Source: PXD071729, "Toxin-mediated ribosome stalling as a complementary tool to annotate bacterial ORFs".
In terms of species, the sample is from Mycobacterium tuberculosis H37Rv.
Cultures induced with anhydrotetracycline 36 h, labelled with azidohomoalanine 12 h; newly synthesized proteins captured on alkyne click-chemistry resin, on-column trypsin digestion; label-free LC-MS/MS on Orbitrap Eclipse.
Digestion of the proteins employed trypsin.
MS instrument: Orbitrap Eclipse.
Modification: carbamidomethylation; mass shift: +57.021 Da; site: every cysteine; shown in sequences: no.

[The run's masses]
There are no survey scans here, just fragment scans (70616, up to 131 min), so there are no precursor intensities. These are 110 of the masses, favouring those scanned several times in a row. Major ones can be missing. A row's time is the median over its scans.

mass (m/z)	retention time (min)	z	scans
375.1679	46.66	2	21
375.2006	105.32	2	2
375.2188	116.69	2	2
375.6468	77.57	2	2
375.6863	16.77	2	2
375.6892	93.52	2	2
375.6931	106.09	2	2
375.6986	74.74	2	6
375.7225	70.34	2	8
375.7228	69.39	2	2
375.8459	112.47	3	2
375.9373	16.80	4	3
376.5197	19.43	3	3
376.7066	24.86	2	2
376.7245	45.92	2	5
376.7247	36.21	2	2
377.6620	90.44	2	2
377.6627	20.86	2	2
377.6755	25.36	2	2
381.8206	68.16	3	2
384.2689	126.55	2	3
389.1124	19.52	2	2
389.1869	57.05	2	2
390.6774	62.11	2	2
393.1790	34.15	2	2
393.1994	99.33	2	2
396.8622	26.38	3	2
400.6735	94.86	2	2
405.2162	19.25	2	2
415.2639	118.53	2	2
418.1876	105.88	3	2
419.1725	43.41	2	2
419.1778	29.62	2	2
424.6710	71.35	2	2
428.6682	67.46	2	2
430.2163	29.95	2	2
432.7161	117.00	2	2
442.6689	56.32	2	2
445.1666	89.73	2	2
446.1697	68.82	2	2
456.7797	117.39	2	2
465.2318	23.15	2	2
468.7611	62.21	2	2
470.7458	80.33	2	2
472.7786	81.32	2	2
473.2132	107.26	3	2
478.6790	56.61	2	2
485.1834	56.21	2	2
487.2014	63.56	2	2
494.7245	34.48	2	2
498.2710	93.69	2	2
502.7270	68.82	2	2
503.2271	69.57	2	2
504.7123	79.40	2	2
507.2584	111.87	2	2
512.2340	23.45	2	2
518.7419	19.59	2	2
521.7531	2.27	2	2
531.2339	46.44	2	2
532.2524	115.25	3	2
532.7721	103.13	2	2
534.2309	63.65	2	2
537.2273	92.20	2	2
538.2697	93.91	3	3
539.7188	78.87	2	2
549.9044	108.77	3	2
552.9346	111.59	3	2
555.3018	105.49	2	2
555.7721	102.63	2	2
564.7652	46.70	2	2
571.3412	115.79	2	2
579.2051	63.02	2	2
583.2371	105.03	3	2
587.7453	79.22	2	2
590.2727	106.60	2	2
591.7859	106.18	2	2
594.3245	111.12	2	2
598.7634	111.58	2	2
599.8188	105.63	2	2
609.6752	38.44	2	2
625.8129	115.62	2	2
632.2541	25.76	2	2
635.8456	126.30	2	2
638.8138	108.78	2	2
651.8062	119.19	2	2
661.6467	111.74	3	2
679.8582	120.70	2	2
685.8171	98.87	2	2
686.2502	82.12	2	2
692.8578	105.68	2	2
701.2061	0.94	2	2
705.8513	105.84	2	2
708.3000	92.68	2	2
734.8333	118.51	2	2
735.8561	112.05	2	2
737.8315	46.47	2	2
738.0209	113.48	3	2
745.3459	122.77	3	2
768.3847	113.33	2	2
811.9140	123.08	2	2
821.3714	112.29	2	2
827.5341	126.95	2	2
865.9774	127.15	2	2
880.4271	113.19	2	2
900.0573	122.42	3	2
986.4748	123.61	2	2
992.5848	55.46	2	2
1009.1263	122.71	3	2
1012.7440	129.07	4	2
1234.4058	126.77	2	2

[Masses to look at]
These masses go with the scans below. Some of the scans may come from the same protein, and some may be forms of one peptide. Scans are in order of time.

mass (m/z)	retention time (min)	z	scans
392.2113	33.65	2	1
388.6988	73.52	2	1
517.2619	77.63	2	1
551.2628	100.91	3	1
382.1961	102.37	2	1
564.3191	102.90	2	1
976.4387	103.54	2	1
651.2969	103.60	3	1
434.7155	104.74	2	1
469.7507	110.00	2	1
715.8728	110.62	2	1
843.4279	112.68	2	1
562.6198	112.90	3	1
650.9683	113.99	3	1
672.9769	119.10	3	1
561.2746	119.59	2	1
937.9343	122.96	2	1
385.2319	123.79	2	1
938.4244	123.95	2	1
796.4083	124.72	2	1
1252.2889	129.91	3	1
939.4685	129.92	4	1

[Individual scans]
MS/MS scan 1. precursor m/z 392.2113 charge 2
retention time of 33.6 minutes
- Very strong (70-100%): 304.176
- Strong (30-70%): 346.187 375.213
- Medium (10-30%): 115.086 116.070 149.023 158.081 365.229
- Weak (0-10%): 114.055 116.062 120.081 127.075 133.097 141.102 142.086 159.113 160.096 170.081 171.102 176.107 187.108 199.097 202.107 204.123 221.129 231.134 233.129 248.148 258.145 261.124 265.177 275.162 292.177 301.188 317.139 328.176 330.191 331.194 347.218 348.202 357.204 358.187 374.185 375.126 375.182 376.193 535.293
Explained peaks: no assignments
Leading candidate: no peptide assigned

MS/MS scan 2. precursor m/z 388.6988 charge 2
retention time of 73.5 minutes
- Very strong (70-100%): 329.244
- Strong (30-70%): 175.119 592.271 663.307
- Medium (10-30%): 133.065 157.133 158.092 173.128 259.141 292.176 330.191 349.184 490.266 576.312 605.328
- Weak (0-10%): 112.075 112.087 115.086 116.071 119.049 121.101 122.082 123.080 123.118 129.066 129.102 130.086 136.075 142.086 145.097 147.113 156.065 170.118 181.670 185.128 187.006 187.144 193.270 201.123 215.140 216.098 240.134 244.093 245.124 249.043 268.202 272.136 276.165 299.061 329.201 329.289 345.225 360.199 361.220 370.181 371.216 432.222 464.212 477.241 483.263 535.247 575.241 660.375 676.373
Explained peaks:
y1 +R: 175.119
y3 +SS: 349.184
y4 +D: 464.212
y5 +A: 535.247
y6 +G: 592.271
y7 +A: 663.307
b2 +LA: 185.128
y1-NH3: 158.092
y2-NH3: 245.124
y6-NH3: 575.241
a2: 157.133
internal GAD: 244.093
Imm-R-NH3: 112.087
Leading candidate: LAGADSSR (confident)

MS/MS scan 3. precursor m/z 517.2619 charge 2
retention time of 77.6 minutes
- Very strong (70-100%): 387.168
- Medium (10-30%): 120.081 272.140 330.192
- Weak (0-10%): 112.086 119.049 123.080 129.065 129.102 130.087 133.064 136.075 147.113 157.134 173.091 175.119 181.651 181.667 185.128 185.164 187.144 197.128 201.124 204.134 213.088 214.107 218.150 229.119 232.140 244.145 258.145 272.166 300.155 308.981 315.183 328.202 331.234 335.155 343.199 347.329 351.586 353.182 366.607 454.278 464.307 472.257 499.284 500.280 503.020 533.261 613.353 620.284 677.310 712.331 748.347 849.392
Explained peaks:
y1 +K: 147.113
y2 +G: 204.134
y5 +VDD: 533.261
y6 +S: 620.284
y7 +G: 677.310
y8 +A: 748.347
y9 +T: 849.392
b2 +LA: 185.128
y1-H2O: 129.102
y1-NH3: 130.087
a2: 157.134
Leading candidate: LATAGSVDDGK (fairly confident)

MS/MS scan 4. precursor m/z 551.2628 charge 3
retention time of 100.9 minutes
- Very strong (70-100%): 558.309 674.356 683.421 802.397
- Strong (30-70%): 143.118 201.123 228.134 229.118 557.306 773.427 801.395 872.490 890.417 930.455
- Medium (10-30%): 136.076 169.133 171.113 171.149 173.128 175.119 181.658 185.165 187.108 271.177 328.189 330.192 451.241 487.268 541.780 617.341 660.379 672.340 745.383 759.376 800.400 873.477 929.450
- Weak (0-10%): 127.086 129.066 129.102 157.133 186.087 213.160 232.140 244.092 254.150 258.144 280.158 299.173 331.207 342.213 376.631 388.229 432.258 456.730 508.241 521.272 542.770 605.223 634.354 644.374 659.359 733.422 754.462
Explained peaks:
y1 +R: 175.119
y3 +GV: 331.207
y4 +G: 388.229
y7 +PVV: 683.421
y7(2+): 342.213
y8 +A: 754.462
b5-H2O: 605.223
Imm-Y: 136.076
Leading candidate: QEYDSM[+15.9949]QAPVVGGVR (fairly confident)

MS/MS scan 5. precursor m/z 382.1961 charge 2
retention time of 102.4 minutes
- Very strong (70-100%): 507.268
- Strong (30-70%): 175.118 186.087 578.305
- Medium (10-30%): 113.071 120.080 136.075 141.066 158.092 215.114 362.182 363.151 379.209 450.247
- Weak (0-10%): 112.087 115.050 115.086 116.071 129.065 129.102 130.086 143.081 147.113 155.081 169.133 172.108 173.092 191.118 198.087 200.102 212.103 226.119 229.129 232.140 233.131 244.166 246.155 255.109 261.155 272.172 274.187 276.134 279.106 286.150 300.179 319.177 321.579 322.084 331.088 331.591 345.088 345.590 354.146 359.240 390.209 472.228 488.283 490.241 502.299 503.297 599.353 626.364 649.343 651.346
Explained peaks:
y1 +R: 175.118
y2 +G: 232.140
y3 +F: 379.209
y4 +A: 450.247
y5 +G: 507.268
y6 +A: 578.305
y7 +A: 649.343
b2 +GG: 115.050
b3 +A: 186.087
y2-NH3: 215.114
y3-NH3: 362.182
y5-NH3: 490.241
a3: 158.092
internal AA-CO: 115.086
internal GA: 129.065
internal AA: 143.081
internal GAA: 200.102
internal GAF: 276.134
Imm-R-NH3: 112.087
Imm-F: 120.080
Leading candidate: GGAAGAFGR (confident)

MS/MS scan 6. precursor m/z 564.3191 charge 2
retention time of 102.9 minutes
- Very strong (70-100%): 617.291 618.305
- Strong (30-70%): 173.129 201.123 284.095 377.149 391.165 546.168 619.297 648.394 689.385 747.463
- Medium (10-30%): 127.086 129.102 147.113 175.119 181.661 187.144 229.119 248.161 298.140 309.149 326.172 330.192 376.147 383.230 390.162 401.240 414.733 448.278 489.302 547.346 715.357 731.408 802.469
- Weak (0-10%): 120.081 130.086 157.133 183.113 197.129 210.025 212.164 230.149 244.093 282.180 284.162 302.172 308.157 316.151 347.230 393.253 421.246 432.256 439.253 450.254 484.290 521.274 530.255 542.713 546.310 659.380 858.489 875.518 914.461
Explained peaks:
y1 +K: 147.113
y5: 489.302
y7 +AE: 689.385
y8 +L: 802.469
b3 +[-17.0265]-QLT: 326.172
b4 +L: 439.253
y1-H2O: 129.102
y1-NH3: 130.086
y4-NH3: 401.240
b3-H2O: 308.157
b3-NH3: 309.149
b4-H2O: 421.246
a2: 197.129
Leading candidate: [-17.0265]-QLTLAEASAIK (fairly confident)

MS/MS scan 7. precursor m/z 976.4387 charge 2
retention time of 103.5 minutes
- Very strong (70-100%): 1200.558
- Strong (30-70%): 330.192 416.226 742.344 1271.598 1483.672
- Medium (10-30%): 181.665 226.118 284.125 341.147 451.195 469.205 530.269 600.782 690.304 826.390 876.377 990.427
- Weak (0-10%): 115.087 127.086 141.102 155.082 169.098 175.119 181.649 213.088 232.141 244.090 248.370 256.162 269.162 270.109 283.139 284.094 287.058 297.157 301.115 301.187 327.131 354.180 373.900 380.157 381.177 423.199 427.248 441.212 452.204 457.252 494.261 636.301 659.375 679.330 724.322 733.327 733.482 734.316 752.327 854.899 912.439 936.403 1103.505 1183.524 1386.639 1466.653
Explained peaks:
y1 +R: 175.119
y2 +G: 232.141
y4 +PS: 416.226
y5 +N: 530.269
y6 +C: 690.304
y7 +W: 876.377
y8 +N: 990.427
y9 +L: 1103.505
y10 +P: 1200.558
y10(2+): 600.782
y11 +A: 1271.598
y11(2+): 636.301
y12 +D: 1386.639
y13 +P: 1483.672
y13(2+): 742.344
y15(2+) +PA: 826.390
y16(2+) +G: 854.899
b3 +N[+0.9840]GA: 244.090
b4 +G: 301.115
b6 +PA: 469.205
b9 +PDA: 752.327
y10-NH3: 1183.524
y13-NH3: 1466.653
b5-H2O: 380.157
b6-H2O: 451.195
b9-H2O: 734.316
a6: 441.212
internal GP-CO: 127.086
internal PA-CO: 141.102
internal GP: 155.082
internal PA: 169.098
internal PD: 213.088
internal AGP: 226.118
internal GAGP: 283.139
internal APD: 284.125
internal AGPA: 297.157
internal PAPD: 381.177
internal PDAPL: 494.261
Leading candidate: N[+0.9840]GAGPAPDAPLNWCNPSGR (confident)

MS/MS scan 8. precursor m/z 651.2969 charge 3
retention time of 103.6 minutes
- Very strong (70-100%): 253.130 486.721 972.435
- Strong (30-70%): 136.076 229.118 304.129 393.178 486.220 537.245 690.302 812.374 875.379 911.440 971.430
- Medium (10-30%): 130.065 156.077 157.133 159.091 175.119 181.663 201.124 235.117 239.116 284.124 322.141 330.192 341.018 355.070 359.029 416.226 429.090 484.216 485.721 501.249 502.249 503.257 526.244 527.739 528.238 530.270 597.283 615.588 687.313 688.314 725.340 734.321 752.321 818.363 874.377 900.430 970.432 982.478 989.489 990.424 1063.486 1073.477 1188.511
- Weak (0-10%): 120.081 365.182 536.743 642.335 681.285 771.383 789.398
Same neutral mass as scan 7, in a different charge state and at about the same time. The peaks in common include scan 7's b9, y1, y4, y5, y6 and y8.
Explained peaks:
y1 +R: 175.119
y4 +PSG: 416.226
y5 +N: 530.270
y6 +C: 690.302
y8 +NW: 990.424
b8: 681.285
b9 +A: 752.321
Imm-W: 159.091
Leading candidate: N[+0.9840]GAGPAPDAPLNWCNPSGR (fairly confident)

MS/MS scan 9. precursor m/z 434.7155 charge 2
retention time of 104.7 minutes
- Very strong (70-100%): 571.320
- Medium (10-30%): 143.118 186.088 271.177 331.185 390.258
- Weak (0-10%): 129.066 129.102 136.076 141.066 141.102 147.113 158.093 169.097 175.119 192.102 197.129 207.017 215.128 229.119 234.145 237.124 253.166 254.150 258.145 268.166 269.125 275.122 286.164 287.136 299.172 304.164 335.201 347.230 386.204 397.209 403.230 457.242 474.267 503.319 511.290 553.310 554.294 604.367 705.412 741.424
Explained peaks:
y1 +K: 147.113
y1-H2O: 129.102
Imm-Y: 136.076
Leading candidate: LCVDYAK (tentative)
Probably co-isolated: GAGIPAVER, 2+, precursor 435.25. Ions: b2 129.066, y1 175.119, b3 186.088, b4 299.172, y2 304.164, y3 403.230, y4 474.267, y5 571.320, y7 741.424

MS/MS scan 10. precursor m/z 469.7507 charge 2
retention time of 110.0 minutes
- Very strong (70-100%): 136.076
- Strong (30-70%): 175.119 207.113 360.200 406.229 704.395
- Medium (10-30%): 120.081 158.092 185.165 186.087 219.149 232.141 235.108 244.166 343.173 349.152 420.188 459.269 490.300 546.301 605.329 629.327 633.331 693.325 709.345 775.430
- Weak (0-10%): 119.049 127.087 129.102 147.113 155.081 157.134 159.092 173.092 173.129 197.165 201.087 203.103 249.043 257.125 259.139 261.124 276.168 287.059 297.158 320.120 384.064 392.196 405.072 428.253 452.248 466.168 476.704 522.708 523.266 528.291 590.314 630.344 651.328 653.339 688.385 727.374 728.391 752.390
Explained peaks:
y1 +R: 175.119
y2 +T: 276.168
y4 +TL: 490.300
y5 +D: 605.329
y6 +V: 704.395
y7 +A: 775.430
b2 +YA: 235.108
y1-NH3: 158.092
y2-NH3: 259.139
a2: 207.113
Imm-Y: 136.076
Leading candidate: YAVDTLTR (confident)

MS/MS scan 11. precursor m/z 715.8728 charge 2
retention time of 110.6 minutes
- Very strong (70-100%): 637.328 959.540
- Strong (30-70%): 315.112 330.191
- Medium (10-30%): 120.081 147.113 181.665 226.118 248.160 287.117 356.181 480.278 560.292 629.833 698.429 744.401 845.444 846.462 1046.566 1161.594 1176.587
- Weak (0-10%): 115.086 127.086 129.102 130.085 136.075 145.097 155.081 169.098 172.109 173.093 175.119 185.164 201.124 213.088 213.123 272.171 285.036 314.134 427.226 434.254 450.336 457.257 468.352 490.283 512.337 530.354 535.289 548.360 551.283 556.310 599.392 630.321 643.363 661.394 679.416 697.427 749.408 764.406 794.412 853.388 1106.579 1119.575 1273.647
Explained peaks:
y1 +K: 147.113
y2 +T: 248.160
y4 +LE: 490.283
y7 +EIN: 846.462
y9 +TV: 1046.566
y10 +D: 1161.594
y11(2+) +P: 629.833
b2 +TA: 173.093
y1-H2O: 129.102
y1-NH3: 130.085
b2-H2O: 155.081
a2: 145.097
Leading candidate: TAPDTVEINLETK (fairly confident)
Probably co-isolated: SAPGCPLTDVTSVK, 2+, precursor 716.36. Ions: y7 749.408, y9 959.540, y10 1119.575, y11 1176.587, y12 1273.647

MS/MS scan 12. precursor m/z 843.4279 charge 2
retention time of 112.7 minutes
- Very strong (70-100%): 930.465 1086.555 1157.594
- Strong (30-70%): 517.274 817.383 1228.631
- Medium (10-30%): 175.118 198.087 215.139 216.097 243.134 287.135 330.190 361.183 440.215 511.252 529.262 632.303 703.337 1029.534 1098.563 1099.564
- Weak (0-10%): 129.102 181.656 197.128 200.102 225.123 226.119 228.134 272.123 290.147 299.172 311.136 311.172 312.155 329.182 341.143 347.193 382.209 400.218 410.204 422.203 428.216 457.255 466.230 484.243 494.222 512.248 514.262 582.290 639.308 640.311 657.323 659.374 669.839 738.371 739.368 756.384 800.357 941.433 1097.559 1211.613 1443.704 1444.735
Explained peaks:
y1 +R: 175.118
y2 +D: 290.147
y3 +A: 361.183
y5 +GV: 517.274
y6 +D: 632.303
y7 +A: 703.337
y8 +N: 817.383
y9 +L: 930.465
y10 +V: 1029.534
y11 +G: 1086.555
y12 +A: 1157.594
y13 +A: 1228.631
b2 +EL: 243.134
b5 +SQA: 529.262
b7 +AG: 657.323
b8 +V: 756.384
y8-NH3: 800.357
y13-NH3: 1211.613
y14-H2O(2+): 669.839
b2-H2O: 225.123
b3-H2O: 312.155
b4-H2O: 440.215
b5-H2O: 511.252
b6-H2O: 582.290
b7-H2O: 639.308
b8-H2O: 738.371
b8-NH3: 739.368
a2: 215.139
internal SQ-H2O: 198.087
internal QA: 200.102
internal SQ: 216.097
internal LN: 228.134
internal DGV: 272.123
internal SQA: 287.135
internal LNA: 299.172
internal LSQ-H2O: 311.172
internal LSQ: 329.182
internal LSQA: 400.218
Leading candidate: ELSQAAGVLNADGVADR (confident)

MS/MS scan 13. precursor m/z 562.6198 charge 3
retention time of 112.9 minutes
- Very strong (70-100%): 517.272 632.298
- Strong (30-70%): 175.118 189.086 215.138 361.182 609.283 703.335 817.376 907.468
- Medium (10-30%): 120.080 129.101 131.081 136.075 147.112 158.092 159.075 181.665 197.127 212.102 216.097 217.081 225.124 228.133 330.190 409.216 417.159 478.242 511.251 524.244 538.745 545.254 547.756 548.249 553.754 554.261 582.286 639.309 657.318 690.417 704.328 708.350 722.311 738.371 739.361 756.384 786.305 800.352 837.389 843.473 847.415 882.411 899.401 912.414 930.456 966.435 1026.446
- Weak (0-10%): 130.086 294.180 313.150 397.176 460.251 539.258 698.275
Same neutral mass as scan 12, in a different charge state and at about the same time. Recurring here: scan 12's b8, y1, y3, y5, y6, y7, y8 and y9.
Explained peaks:
y1 +R: 175.118
y3 +AD: 361.182
y4 +V: 460.251
y5 +G: 517.272
y6 +D: 632.298
y7 +A: 703.335
y8 +N: 817.376
y9 +L: 930.456
b7: 657.318
b8 +V: 756.384
y1-NH3: 158.092
y8-NH3: 800.352
b2-H2O: 225.124
b5-H2O: 511.251
b6-H2O: 582.286
b7-H2O: 639.309
b8-H2O: 738.371
b8-NH3: 739.361
a2: 215.138
internal SQ: 216.097
internal LN: 228.133
Leading candidate: ELSQAAGVLNADGVADR (confident)

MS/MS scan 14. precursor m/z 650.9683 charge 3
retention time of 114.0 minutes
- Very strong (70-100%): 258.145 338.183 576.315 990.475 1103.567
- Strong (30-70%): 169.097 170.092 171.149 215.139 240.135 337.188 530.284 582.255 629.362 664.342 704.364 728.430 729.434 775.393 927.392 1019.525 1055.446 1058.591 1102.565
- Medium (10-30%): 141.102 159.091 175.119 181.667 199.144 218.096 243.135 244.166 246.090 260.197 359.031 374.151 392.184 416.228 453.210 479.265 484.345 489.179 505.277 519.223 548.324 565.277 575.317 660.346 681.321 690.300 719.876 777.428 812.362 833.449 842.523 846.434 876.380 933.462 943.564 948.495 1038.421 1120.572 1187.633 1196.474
Against scan 7, this peptide measures about 0.98 Da lighter. Recurring here: scan 7's y1, y4, y6 and y7.
Explained peaks:
y1 +R: 175.119
y4 +PSG: 416.228
y6 +CN: 690.300
y7 +W: 876.380
b7: 565.277
Imm-W: 159.091
Leading candidate: NGAGPAPDAPLNWCNPSGR (fairly confident)
Probably co-isolated: NMQDMVEDYR, 2+, precursor 650.77. Ions: b2 246.090, y2 338.183, b3 374.151, y3 453.210, b4 489.179, y4 582.255, y5 681.321, y6 812.362, y7 927.392, y8 1055.446

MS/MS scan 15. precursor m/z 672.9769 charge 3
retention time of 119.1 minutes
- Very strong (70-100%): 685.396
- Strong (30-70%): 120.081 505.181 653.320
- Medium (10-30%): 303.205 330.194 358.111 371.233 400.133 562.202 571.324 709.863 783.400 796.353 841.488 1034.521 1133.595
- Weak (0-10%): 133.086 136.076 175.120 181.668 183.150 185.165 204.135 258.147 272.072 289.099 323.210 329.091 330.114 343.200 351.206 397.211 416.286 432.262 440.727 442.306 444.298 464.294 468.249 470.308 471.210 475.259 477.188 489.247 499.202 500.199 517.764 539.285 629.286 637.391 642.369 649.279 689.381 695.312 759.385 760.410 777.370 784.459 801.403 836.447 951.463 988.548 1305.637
Explained peaks:
y1 +R: 175.120
y4 +QGE: 489.247
y5 +C: 649.279
y6 +F: 796.353
b8: 801.403
b5-H2O: 468.249
b8-H2O: 783.400
a3: 258.147
Imm-F: 120.081
Leading candidate: TPSTVTVDFGSQFCQGER isolated at M+1 (fairly confident)

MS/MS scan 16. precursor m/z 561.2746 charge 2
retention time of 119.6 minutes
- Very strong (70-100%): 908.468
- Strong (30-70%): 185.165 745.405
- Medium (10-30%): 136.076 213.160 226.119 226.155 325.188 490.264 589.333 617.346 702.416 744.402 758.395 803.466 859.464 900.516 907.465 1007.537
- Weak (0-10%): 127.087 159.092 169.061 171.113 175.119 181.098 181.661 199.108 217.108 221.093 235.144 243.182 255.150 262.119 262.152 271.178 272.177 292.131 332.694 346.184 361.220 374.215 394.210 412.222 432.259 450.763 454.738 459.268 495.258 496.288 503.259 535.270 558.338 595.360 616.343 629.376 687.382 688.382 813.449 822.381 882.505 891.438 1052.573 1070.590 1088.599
Explained peaks:
y1 +R: 175.119
y5: 535.270
y8 +SAE: 822.381
a2: 272.177
Imm-W: 159.092
Leading candidate: WLSAEAM[+15.9949]AAR (fairly confident)
Probably co-isolated: IVYGALEQAR, 2+, precursor 560.31. Ions: b2 213.160, y3 374.215, y4 503.259, y5 616.343, y6 687.382, y7 744.402, y8 907.465

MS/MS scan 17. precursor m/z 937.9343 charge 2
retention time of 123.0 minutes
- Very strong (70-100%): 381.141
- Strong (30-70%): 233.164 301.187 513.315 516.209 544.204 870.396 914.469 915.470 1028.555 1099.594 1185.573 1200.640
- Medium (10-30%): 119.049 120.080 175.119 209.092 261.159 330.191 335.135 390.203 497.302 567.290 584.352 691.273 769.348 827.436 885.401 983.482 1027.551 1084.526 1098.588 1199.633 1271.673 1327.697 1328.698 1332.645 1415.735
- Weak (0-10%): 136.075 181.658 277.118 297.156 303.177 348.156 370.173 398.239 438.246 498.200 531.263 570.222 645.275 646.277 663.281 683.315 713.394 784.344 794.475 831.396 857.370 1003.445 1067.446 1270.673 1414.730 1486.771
Explained peaks:
y3 +PGK: 301.187
y4 +H: 438.246
b2 +[-17.0265]-QP: 209.092
b4 +GD: 381.141
b5 +Y: 544.204
b6 +F: 691.273
a5: 516.209
a6: 663.281
Imm-F: 120.080
Imm-Y: 136.075
Leading candidate: [-17.0265]-QPGDYFTTITSDQHPGK (fairly confident)
Probably co-isolated: LFEASGATALSNEAPIQR, 2+, precursor 937.98. Ions: y1 175.119, b2 261.159, y2 303.177, b3 390.203, y4 513.315, y5 584.352, y6 713.394, y7 827.436, y8 914.469, y9 1027.551, y10 1098.588, y11 1199.633, y12 1270.673, y13 1327.697, y14 1414.730

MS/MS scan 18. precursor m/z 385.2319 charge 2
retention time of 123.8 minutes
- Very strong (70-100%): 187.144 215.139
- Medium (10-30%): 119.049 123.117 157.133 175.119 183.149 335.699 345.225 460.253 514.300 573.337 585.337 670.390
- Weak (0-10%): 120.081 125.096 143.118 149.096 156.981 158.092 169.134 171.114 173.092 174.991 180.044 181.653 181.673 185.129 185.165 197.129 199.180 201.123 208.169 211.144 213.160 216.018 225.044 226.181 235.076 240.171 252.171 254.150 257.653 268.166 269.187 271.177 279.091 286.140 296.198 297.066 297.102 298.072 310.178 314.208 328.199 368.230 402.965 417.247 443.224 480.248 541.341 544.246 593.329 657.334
Explained peaks:
y1 +R: 175.119
y3 +GL: 345.225
y4 +D: 460.253
y5 +I: 573.337
y6 +P: 670.390
y6(2+): 335.699
b2 +VP: 197.129
y1-NH3: 158.092
y2-NH3: 271.177
y3-NH3: 328.199
y4-NH3: 443.224
a2: 169.134
internal IDG: 286.140
Leading candidate: VPIDGLR (confident)

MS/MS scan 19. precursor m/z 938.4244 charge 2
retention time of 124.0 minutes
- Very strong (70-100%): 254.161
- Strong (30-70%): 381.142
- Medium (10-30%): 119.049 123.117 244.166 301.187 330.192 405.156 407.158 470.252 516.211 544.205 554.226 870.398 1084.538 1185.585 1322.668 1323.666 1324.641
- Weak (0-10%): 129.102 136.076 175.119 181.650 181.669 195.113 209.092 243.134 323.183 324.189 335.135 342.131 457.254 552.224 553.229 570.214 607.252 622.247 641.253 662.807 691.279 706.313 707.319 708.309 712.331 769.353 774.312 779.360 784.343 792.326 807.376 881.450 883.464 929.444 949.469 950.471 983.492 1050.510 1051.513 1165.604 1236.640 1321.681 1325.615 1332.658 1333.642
Explained peaks:
y3 +PGK: 301.187
y7: 769.353
y8 +T: 870.398
y9 +I: 983.492
y10 +T: 1084.538
y11 +T: 1185.585
y12 +F: 1332.658
b2 +[-17.0265]-QP: 209.092
b4 +GD: 381.142
b5 +Y: 544.205
b6 +F: 691.279
b7 +T: 792.326
y1-H2O: 129.102
b7-H2O: 774.312
a5: 516.211
Imm-Y: 136.076
Leading candidate: [-17.0265]-QPGDYFTTITSDEHPGK (confident)

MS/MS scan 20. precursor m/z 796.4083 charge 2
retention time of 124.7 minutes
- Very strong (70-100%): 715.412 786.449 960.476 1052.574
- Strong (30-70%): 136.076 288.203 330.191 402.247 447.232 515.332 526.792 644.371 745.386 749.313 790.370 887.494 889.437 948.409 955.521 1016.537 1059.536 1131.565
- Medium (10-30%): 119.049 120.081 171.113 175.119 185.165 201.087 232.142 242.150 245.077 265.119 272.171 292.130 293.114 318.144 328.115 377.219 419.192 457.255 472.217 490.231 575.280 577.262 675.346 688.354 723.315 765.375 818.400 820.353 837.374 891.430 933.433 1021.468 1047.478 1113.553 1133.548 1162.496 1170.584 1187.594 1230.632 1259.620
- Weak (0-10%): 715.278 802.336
Explained peaks:
y1 +R: 175.119
y4 +GSQ: 447.232
y6 +LD: 675.346
y7 +D: 790.370
y8 +V: 889.437
y9 +A: 960.476
y10 +V: 1059.536
y11 +Q: 1187.594
b2 +IG: 171.113
b3 +A: 242.150
y11-NH3: 1170.584
internal GAY: 292.130
Imm-Y: 136.076
Leading candidate: IGAYQVAVDLDGSQR (confident)

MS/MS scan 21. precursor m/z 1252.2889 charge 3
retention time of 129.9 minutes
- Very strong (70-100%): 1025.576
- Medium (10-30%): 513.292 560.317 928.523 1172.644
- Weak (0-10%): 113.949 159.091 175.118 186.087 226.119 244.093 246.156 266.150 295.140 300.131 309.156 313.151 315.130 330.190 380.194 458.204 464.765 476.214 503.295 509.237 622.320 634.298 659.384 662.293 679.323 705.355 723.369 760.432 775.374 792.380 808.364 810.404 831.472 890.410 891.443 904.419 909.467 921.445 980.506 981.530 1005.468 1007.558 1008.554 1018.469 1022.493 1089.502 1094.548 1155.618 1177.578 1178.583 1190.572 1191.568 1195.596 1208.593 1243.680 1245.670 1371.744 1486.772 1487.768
Explained peaks:
y1 +R: 175.118
y2 +A: 246.156
y5 +GTV: 503.295
y6 +G: 560.317
y7 +V: 659.384
y8 +T: 760.432
y9 +A: 831.472
y10 +P: 928.523
y10(2+): 464.765
y11 +P: 1025.576
y11(2+): 513.292
y12 +F: 1172.644
y13 +A: 1243.680
y14 +Q: 1371.744
y15 +D: 1486.772
b2 +NA: 186.087
b3 +N: 300.131
b7: 679.323
b8 +E: 808.364
b9 +L: 921.445
b10 +T: 1022.493
b12 +SV: 1208.593
y11-H2O: 1007.558
y11-NH3: 1008.554
y12-NH3: 1155.618
b7-NH3: 662.293
b9-NH3: 904.419
b10-NH3: 1005.468
b12-H2O: 1190.572
b12-NH3: 1191.568
internal PQ: 226.119
internal DQ: 244.093
internal PPA: 266.150
internal NTP-H2O: 295.140
internal NPP: 309.156
internal NTP: 313.151
internal NAE: 315.130
internal ANPP: 380.194
internal PQSY: 476.214
internal PPNAE: 509.237
internal PPNAEL: 622.320
internal PQSYWL: 775.374
Imm-W: 159.091
y15 isotope: 1487.768
Leading candidate: NANPPNAELTSVANTPQSYWLDQAFPPATVGGTVAR (confident)

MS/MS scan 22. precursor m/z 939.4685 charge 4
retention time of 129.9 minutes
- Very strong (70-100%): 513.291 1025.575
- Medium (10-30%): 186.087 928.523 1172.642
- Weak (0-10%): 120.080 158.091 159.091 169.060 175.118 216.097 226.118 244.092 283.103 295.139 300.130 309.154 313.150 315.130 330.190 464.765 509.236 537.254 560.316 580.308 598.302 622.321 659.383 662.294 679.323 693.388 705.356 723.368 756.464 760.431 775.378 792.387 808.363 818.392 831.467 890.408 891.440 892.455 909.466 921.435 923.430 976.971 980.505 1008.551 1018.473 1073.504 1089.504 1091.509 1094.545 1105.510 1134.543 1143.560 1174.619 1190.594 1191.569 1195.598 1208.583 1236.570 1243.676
The same neutral mass as scan 21, in a different charge state and at about the same time. Shared peaks include that scan's y8, y9, y10, y10(2+), y11, y11(2+), y12 and y13.
Explained peaks:
y1 +R: 175.118
y6: 560.316
y7 +V: 659.383
y7(2+): 330.190
y8 +T: 760.431
y9 +A: 831.467
y10 +P: 928.523
y10(2+): 464.765
y11 +P: 1025.575
y11(2+): 513.291
y12 +F: 1172.642
y13 +A: 1243.676
b2 +NA: 186.087
b3 +N: 300.130
b7: 679.323
b8 +E: 808.363
b9 +L: 921.435
b12 +TSV: 1208.583
y11-NH3: 1008.551
b2-NH3: 169.060
b3-NH3: 283.103
b7-NH3: 662.294
b11-H2O: 1091.509
b12-H2O: 1190.594
b12-NH3: 1191.569
a2: 158.091
internal NT: 216.097
internal PQ: 226.118
internal DQ: 244.092
internal NTP-H2O: 295.139
internal NPP: 309.154
internal NTP: 313.150
internal NAE: 315.130
internal PPNAE: 509.236
internal PPNAEL: 622.321
internal PQSYWL: 775.378
Imm-F: 120.080
Imm-W: 159.091
Leading candidate: NANPPNAELTSVANTPQSYWLDQAFPPATVGGTVAR (fairly confident)

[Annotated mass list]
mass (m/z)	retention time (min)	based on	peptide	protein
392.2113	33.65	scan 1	unlabelled	-
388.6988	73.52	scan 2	LAGADSSR	dapE2
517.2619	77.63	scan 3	LATAGSVDDGK	cysNC
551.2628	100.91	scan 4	QEYDSM[+15.9949]QAPVVGGVR	infB
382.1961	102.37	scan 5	GGAAGAFGR	infB
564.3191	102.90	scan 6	[-17.0265]-QLTLAEASAIK	fadE21
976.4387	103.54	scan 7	N[+0.9840]GAGPAPDAPLNWCNPSGR	celA1
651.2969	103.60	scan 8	N[+0.9840]GAGPAPDAPLNWCNPSGR	celA1
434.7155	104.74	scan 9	LCVDYAK (uncertain)	fadE21, if the peptide is right
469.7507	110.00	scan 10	YAVDTLTR	celA1
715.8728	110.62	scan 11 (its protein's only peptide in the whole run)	TAPDTVEINLETK	Probable conserved membrane protein (I6YG92) (rests on one peptide)
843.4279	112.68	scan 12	ELSQAAGVLNADGVADR	ahpC
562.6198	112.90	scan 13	ELSQAAGVLNADGVADR	ahpC
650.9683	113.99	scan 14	NGAGPAPDAPLNWCNPSGR	celA1
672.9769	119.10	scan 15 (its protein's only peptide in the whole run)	TPSTVTVDFGSQFCQGER isolated at M+1	Probable conserved membrane protein (I6YG92) (rests on one peptide)
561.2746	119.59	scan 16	WLSAEAM[+15.9949]AAR	celA1
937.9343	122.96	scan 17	[-17.0265]-QPGDYFTTITSDQHPGK	a variant or close relative of ahpC
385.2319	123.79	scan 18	VPIDGLR	dapE2
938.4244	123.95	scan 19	[-17.0265]-QPGDYFTTITSDEHPGK	ahpC
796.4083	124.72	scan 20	IGAYQVAVDLDGSQR	infB
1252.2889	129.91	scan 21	NANPPNAELTSVANTPQSYWLDQAFPPATVGGTVAR	celA1
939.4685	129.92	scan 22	NANPPNAELTSVANTPQSYWLDQAFPPATVGGTVAR	celA1

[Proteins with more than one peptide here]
- Scans 2 and 18: 2 peptides of Conserved protein (dapE2, L7N684). These scans cover residues 74-81 and 429-435 of its 448 residues.
- Scans 4, 5 and 20: 3 peptides of Translation initiation factor IF-2 (infB, P9WKK1). These scans cover residues 261-269, 286-300 and 435-449 of its 900 residues.
- Scans 7, 8, 10, 14, 16, 21 and 22: 4 peptides of Glucanase (celA1, Q79G13). These scans cover residues 110-145, 228-235, 250-259 and 307-325 of its 380 residues.
- Scans 11 and 15: 2 peptides of Probable conserved membrane protein (Rv3482c, I6YG92). These scans cover residues 204-216 and 237-254 of its 260 residues.
- Scans 12, 13, 17 and 19: 3 peptides of Alkyl hydroperoxide reductase C (ahpC, P9WQB7) or of its close relatives.